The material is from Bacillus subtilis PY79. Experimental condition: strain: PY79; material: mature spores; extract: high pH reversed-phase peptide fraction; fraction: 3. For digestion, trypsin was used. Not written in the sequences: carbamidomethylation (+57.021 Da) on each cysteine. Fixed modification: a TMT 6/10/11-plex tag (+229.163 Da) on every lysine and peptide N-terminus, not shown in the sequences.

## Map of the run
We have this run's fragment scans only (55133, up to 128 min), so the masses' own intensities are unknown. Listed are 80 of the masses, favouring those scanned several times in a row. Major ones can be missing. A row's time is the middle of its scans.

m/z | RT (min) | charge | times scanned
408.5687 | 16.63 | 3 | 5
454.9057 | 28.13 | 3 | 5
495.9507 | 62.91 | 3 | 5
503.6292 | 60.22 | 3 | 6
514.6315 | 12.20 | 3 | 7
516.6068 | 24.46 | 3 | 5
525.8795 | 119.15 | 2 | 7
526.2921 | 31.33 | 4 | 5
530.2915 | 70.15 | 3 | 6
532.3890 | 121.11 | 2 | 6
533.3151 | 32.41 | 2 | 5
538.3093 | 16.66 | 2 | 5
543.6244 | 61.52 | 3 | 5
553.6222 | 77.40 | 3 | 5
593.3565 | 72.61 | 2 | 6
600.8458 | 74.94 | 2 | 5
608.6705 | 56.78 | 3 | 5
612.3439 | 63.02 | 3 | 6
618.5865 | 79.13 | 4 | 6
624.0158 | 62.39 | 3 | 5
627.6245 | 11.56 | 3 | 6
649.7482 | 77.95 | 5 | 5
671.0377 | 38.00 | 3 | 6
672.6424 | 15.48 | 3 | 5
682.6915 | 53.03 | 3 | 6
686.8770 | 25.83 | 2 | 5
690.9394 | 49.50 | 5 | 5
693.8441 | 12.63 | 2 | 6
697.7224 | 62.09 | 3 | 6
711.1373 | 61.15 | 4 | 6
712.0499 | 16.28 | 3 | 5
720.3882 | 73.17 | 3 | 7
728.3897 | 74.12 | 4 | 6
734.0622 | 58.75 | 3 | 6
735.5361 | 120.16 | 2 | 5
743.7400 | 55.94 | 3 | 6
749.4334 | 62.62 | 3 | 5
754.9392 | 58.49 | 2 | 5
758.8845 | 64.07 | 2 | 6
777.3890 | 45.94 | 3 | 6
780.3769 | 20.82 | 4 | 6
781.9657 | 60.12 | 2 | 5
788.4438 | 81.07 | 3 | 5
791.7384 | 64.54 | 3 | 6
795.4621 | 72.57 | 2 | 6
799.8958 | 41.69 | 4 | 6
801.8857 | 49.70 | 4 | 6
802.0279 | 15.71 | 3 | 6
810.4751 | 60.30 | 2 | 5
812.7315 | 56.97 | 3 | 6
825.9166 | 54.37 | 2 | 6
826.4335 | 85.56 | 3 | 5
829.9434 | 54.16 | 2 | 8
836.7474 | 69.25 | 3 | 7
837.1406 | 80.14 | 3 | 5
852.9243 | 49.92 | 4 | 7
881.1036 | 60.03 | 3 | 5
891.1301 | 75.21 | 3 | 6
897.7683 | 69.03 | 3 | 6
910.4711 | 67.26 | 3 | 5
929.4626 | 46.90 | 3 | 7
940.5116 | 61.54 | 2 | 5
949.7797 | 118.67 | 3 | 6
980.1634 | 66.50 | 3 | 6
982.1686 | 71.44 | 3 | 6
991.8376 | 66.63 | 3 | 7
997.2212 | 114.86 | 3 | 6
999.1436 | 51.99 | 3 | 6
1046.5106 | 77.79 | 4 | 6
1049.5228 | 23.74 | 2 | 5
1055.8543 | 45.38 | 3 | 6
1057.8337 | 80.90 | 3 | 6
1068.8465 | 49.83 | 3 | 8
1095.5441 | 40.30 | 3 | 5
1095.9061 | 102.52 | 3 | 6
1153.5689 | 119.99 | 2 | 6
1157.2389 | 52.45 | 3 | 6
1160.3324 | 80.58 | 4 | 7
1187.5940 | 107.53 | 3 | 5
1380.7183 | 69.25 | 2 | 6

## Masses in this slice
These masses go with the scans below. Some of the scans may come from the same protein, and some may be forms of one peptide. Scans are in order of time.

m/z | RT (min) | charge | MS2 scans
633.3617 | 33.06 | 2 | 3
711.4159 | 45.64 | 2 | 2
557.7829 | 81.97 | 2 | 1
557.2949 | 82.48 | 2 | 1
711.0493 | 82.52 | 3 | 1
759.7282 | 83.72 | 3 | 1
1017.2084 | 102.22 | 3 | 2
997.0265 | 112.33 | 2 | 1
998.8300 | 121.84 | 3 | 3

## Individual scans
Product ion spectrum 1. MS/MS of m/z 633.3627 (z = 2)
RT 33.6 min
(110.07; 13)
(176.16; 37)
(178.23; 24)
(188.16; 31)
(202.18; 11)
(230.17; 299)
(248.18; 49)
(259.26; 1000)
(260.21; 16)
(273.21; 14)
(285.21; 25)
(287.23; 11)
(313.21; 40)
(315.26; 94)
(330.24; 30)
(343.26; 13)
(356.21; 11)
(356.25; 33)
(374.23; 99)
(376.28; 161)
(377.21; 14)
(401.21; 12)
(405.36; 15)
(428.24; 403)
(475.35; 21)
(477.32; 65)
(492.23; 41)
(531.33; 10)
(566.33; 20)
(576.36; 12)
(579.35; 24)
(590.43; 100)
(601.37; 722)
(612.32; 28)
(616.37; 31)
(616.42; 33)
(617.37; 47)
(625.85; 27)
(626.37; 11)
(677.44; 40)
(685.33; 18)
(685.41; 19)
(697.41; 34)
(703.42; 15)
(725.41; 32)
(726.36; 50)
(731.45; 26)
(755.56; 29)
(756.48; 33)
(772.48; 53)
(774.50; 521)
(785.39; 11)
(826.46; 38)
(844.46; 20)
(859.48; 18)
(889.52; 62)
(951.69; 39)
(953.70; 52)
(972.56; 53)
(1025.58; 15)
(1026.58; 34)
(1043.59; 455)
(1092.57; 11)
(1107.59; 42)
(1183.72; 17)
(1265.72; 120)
Ranked matches:
- M(+15.99)DPSLTK (very high, 99%)
Interpreted peaks: 601.37 [precursor-CH4SO²⁺] | 774.50 [y5] | 428.24 [b2-CH4SO] | 230.17 [cleaved tag] | 376.28 [y1] | 1265.72 [precursor] | 477.32 [y2] | 889.52 [y6] | 492.23 [b2] | 677.44 [y4] | 826.46 [b6-CH4SO] | 756.48 [y5-H2O] | 725.41 [b5-CH4SO] | 612.32 [b4-CH4SO] | 377.21 [b1]

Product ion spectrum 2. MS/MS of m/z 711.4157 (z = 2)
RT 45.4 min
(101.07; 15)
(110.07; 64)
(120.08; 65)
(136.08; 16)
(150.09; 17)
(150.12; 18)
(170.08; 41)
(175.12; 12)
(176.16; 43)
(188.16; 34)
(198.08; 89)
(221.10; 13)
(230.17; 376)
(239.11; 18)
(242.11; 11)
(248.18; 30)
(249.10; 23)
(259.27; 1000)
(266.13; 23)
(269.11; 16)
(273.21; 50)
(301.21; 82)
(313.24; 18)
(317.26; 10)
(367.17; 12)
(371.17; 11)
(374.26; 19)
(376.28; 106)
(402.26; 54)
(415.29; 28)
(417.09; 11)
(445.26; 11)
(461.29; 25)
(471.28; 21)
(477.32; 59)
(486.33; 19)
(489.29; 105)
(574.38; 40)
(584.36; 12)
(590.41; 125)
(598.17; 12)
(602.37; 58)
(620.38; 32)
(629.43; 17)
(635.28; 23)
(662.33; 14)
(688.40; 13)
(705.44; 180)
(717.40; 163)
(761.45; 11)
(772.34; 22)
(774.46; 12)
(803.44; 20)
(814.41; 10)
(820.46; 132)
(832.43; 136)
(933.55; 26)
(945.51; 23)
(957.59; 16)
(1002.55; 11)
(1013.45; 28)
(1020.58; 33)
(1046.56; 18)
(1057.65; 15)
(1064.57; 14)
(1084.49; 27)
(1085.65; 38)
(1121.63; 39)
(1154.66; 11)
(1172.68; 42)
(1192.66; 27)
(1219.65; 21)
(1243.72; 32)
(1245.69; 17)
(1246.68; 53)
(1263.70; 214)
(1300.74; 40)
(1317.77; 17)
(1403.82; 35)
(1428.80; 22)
Ranked matches:
- ATSLN(+0.98)DLTK (very high, 99%)
Interpreted peaks: 230.17 [cleaved tag] | 705.44 [y4] | 717.40 [b5] | 832.43 [b6] | 820.46 [y5] | 590.41 [y3] | 376.28 [y1] | 489.29 [b3] | 301.21 [b1] | 477.32 [y2] | 602.37 [b4] | 402.26 [b2] | 273.21 [a1] | 574.38 [a4] | 1121.63 [y8] | 1020.58 [y7] | 933.55 [y6] | 461.29 [a3] | 945.51 [b7] | 471.28 [b3-H2O] | 803.44 [y5-NH3] | 374.26 [a2] | 1046.56 [b8] | 688.40 [y4-NH3] | 584.36 [b4-H2O] | 814.41 [b6-H2O]

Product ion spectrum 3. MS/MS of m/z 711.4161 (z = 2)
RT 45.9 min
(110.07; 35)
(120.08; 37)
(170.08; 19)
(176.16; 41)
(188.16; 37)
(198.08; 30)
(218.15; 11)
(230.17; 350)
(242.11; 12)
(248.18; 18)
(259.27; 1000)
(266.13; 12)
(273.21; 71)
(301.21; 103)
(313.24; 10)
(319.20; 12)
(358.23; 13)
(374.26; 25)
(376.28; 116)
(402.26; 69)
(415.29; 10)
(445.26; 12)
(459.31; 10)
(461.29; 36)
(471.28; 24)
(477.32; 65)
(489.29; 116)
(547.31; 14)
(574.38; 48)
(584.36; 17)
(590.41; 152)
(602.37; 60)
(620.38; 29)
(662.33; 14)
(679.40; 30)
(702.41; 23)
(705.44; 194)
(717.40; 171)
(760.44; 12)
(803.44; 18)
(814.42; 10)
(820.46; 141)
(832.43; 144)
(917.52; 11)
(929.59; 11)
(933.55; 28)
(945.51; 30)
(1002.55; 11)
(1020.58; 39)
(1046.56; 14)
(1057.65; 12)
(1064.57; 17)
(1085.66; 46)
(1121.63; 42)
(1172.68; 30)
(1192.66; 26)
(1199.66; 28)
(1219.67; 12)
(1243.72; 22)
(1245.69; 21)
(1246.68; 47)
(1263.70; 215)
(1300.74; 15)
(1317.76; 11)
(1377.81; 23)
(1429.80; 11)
Same precursor as scan 2. The peaks in common include scan 2's y1, y2, y3, y4, y5, y6, y7 and y8.
Ranked matches:
- ATSLN(+0.98)DLTK (very high, 99%)
Interpreted peaks: 230.17 [cleaved tag] | 705.44 [y4] | 717.40 [b5] | 590.41 [y3] | 832.43 [b6] | 820.46 [y5] | 489.29 [b3] | 376.28 [y1] | 301.21 [b1] | 273.21 [a1] | 402.26 [b2] | 477.32 [y2] | 602.37 [b4] | 574.38 [a4] | 1121.63 [y8] | 1020.58 [y7] | 461.29 [a3] | 945.51 [b7] | 933.55 [y6] | 374.26 [a2] | 471.28 [b3-H2O] | 702.41 [precursor-H2O²⁺] | 803.44 [y5-NH3] | 584.36 [b4-H2O] | 1046.56 [b8] | 917.52 [a7] | 814.42 [b6-H2O] | 459.31 [y2-H2O]

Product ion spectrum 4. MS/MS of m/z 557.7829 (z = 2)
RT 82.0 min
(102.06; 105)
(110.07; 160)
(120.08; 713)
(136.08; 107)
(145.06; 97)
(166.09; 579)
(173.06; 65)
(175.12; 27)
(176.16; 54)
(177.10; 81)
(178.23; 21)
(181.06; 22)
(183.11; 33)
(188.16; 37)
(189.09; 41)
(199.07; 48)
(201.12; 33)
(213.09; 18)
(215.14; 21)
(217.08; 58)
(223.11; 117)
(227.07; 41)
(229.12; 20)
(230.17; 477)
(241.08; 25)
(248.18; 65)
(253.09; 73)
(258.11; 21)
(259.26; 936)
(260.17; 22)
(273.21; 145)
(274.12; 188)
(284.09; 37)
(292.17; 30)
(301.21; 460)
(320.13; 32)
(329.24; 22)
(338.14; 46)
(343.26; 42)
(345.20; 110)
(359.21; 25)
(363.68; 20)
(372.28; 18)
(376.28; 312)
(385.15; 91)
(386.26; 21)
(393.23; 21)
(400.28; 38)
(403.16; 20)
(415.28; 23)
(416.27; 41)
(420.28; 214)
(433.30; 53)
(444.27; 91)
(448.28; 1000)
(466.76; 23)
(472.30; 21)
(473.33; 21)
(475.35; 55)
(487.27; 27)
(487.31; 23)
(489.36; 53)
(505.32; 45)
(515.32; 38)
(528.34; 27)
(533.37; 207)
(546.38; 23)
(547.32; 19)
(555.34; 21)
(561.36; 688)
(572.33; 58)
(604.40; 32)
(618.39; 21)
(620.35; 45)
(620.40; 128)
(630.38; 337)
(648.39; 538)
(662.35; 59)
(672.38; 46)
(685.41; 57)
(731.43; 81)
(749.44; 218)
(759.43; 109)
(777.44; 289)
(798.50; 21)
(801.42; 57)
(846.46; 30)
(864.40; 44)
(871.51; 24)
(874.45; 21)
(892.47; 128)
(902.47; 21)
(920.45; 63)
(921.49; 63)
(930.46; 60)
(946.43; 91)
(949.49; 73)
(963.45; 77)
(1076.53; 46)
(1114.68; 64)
Ranked matches:
- AFLSEN(+0.98)GF (very high, 99%)
Interpreted peaks: 448.28 [b2] | 120.08 [Imm-F] | 561.36 [b3] | 166.09 [y1] | 648.39 [b4] | 230.17 [cleaved tag] | 301.21 [b1] | 630.38 [b4-H2O] | 777.44 [b5] | 749.44 [a5] | 420.28 [a2] | 533.37 [a3] | 273.21 [a1] | 892.47 [b6] | 620.40 [a4] | 223.11 [y2] | 759.43 [b5-H2O] | 102.06 [Imm-E] | 145.06 [internal-N(+0.98)G-CO] | 949.49 [b7] | 173.06 [internal-N(+0.98)G] | 921.49 [a7] | 217.08 [internal-SE] | 199.07 [internal-SE-H2O] | 338.14 [y3] | 189.09 [internal-SE-CO] | 183.11 [internal-LS-H2O] | 201.12 [internal-LS] | 320.13 [y3-H2O] | 874.45 [b6-H2O]

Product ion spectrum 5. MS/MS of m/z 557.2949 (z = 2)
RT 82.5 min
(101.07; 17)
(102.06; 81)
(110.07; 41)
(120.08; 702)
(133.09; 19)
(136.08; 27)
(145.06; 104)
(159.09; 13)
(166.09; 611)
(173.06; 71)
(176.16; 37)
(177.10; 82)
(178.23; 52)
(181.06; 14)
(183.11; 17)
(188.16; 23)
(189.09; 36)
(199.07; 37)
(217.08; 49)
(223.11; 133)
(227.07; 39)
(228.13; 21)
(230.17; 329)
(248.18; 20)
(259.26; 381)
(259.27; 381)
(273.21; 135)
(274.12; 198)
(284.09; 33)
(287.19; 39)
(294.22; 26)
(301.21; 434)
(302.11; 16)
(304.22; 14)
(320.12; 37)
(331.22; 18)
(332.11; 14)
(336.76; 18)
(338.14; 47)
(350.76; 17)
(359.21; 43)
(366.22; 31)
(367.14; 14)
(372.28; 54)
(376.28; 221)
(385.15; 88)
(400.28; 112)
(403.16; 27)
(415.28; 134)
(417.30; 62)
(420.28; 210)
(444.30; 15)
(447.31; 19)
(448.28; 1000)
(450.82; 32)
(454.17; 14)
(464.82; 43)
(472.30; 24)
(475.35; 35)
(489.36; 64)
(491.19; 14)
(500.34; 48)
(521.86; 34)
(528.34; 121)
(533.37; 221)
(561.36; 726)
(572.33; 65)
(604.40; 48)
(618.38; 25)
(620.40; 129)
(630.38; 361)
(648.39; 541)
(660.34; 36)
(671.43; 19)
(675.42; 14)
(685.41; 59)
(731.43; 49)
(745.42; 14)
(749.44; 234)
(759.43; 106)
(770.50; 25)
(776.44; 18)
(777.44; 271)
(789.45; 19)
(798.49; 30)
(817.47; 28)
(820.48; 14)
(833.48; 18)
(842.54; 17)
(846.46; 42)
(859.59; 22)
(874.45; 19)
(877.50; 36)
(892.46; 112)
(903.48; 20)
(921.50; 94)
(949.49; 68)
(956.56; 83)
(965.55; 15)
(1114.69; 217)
Against scan 4, the neutral mass is about 0.98 Da lighter. Recurring here: scan 4's b1, b2, b3, b4, b5, y1 and y2.
Ranked matches:
- AFLSENGF (very high, 99%)
Interpreted peaks: 448.28 [b2] | 561.36 [b3] | 120.08 [Imm-F] | 166.09 [y1] | 648.39 [b4] | 301.21 [b1] | 630.38 [b4-H2O] | 230.17 [cleaved tag] | 777.44 [b5] | 749.44 [a5] | 533.37 [a3] | 420.28 [a2] | 273.21 [a1] | 223.11 [y2] | 620.40 [a4] | 759.43 [b5-H2O] | 102.06 [Imm-E] | 217.08 [internal-SE] | 199.07 [internal-SE-H2O] | 320.12 [y3-NH3] | 189.09 [internal-SE-CO] | 874.45 [b6-NH3]

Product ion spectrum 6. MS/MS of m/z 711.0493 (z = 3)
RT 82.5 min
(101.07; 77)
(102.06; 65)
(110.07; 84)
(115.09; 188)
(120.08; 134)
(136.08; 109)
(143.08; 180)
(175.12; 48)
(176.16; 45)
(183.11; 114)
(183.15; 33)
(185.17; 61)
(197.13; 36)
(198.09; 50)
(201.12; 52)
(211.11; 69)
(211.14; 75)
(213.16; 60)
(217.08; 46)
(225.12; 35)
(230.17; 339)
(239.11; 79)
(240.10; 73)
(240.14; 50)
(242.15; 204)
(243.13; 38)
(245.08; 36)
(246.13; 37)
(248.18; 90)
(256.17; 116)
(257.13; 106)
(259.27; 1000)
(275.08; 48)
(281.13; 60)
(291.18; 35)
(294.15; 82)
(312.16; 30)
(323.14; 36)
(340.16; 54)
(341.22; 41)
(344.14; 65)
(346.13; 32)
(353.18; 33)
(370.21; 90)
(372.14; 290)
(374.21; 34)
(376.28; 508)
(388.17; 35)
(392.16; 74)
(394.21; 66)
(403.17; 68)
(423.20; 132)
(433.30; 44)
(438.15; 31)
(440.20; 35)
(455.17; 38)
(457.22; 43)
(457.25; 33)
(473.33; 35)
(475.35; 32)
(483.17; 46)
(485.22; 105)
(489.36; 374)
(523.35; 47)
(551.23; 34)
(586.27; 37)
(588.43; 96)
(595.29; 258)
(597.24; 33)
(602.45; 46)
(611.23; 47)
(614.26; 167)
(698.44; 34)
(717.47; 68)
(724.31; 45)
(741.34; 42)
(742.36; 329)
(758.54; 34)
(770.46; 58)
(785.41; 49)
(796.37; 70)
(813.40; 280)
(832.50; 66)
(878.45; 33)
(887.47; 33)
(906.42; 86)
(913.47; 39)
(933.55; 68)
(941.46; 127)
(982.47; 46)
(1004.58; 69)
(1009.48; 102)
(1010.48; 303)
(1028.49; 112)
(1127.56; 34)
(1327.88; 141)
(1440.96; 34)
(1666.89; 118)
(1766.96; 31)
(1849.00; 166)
Ranked matches:
- SYDFAQSVATDEVLK (very high, 99%)
Interpreted peaks: 376.28 [y1] | 489.36 [y2] | 230.17 [cleaved tag] | 742.36 [b4] | 1010.48 [b7-H2O] | 813.40 [b5] | 595.29 [b3] | 120.08 [Imm-F] | 941.46 [b6] | 1028.49 [b7] | 136.08 [Imm-Y] | 588.43 [y3] | 101.07 [Imm-Q] | 1004.58 [y7] | 933.55 [y6] | 717.47 [y4] | 832.50 [y5] | 102.06 [Imm-E] | 785.41 [a5] | 913.47 [a6] | 1127.56 [b8] | 346.13 [internal-TDE]

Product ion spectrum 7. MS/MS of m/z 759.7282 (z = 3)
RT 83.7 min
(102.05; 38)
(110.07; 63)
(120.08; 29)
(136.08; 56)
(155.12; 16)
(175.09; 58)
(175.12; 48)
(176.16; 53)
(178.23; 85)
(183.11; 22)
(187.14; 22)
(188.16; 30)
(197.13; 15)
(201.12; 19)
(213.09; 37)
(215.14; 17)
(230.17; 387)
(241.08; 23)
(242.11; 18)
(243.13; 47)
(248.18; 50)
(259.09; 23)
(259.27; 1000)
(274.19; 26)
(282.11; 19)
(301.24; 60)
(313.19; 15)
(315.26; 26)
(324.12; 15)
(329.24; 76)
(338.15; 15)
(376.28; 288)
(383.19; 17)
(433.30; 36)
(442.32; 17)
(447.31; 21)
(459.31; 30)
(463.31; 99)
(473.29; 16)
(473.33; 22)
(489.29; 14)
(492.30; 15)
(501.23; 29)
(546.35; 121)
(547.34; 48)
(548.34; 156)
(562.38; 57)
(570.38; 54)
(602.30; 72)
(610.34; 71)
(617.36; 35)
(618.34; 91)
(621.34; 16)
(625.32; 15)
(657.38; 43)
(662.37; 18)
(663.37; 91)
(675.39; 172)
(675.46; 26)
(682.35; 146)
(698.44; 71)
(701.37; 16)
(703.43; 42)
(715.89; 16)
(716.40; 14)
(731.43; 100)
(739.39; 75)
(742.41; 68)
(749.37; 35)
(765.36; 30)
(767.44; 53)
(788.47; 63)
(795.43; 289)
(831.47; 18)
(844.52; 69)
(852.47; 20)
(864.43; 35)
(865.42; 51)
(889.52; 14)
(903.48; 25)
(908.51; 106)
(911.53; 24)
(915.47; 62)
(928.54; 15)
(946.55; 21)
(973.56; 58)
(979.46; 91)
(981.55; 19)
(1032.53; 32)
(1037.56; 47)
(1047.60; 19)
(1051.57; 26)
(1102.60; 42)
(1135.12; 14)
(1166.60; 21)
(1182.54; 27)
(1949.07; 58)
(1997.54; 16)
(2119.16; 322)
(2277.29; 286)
Ranked matches:
- M(+15.99)FTGIIEETGTIESM(+15.99)K (very high, 98%)
Interpreted peaks: 230.17 [cleaved tag] | 795.43 [b5] | 376.28 [y1] | 675.39 [y4-CH4SO] | 682.35 [b4] | 546.35 [y3-CH4SO] | 908.51 [b6] | 731.43 [b5-CH4SO] | 618.34 [b4-CH4SO] | 739.39 [y4] | 610.34 [y3] | 844.52 [b6-CH4SO] | 788.47 [y5-CH4SO] | 973.56 [b7-CH4SO] | 767.44 [a5] | 1037.56 [b7] | 1102.60 [b8-CH4SO] | 102.05 [Imm-E] | 459.31 [y2-CH4SO] | 120.08 [Imm-F] | 946.55 [y7-CH4SO] | 1166.60 [b8] | 852.47 [y5] | 1047.60 [y8-CH4SO] | 625.32 [b3] | 889.52 [y6-CH4SO]

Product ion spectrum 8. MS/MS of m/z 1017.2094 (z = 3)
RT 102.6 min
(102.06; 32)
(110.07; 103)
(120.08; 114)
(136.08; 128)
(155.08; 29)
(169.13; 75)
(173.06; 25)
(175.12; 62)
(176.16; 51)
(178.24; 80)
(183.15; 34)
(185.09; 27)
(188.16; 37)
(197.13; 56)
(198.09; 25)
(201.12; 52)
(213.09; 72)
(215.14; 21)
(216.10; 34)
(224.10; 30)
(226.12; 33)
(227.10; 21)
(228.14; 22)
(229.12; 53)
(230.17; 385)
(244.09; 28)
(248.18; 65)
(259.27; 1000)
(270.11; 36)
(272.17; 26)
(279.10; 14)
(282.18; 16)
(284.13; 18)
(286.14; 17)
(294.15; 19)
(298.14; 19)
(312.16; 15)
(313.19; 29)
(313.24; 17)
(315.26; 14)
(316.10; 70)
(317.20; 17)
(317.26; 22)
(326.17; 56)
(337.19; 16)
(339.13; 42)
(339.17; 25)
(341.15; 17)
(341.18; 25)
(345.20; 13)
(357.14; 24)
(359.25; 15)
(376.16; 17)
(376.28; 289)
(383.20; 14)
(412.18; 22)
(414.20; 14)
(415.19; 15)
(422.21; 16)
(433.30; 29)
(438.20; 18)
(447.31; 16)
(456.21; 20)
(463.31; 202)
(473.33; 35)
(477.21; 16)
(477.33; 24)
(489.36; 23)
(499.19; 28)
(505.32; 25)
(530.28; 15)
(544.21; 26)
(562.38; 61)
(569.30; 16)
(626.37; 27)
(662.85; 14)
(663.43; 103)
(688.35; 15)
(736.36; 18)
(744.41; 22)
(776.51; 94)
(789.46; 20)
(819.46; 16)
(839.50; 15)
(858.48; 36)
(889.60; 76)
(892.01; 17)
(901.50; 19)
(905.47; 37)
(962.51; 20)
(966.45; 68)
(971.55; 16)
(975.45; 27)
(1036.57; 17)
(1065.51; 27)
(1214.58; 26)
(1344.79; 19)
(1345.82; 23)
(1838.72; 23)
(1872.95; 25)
Ranked matches: unidentified

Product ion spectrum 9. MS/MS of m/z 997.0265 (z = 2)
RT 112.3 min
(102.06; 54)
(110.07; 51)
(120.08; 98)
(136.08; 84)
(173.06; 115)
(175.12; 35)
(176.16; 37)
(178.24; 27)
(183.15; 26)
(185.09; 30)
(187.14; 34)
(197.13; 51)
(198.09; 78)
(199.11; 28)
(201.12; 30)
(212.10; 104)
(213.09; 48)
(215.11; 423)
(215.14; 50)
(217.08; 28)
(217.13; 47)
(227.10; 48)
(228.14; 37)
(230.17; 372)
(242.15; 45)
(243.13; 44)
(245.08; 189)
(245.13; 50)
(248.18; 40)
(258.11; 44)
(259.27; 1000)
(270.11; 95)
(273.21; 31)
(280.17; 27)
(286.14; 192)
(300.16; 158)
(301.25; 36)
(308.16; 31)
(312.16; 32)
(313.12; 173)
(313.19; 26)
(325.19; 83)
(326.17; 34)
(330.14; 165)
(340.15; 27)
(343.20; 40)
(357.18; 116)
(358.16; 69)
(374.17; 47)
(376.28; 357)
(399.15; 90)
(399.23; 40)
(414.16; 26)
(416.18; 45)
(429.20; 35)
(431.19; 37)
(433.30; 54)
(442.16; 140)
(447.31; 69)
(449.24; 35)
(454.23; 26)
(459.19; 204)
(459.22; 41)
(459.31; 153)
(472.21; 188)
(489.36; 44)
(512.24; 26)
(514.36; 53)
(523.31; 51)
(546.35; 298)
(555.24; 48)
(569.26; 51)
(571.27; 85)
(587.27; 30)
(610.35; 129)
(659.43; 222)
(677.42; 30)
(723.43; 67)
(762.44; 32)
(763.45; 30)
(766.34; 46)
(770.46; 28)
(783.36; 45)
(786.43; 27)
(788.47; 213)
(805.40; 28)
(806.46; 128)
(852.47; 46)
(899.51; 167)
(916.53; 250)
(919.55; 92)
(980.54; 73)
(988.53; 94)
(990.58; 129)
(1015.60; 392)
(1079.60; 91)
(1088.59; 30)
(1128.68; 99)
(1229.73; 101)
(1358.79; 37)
Ranked matches: no confident match

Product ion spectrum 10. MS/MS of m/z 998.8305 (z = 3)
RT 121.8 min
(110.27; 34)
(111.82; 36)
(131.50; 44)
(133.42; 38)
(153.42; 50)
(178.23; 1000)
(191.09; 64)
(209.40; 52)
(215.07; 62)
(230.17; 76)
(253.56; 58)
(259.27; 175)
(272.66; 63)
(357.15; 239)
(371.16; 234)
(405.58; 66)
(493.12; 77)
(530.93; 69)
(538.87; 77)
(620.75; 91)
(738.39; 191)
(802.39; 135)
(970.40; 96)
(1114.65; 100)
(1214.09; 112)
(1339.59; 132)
Ranked matches: no confident match

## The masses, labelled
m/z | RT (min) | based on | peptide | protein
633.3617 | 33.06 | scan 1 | M(+15.99)DPSLTK | ribE
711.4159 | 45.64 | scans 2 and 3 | ATSLN(+0.98)DLTK | ribE
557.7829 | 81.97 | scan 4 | AFLSEN(+0.98)GF | ribE
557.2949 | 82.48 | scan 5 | AFLSENGF | ribE
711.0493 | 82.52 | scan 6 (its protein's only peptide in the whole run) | SYDFAQSVATDEVLK | yjlC (rests on one peptide)
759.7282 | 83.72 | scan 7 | M(+15.99)FTGIIEETGTIESM(+15.99)K | ribE
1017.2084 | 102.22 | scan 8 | unassigned | -
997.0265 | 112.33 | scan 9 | unassigned | -
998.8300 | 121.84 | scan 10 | unassigned | -

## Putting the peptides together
- Scans 1, 2, 3, 4, 5 and 7: 4 peptides of Riboflavin synthase (ribE, P16440). These scans cover residues 1-16, 69-77, 124-130 and 208-215 of its 215 residues.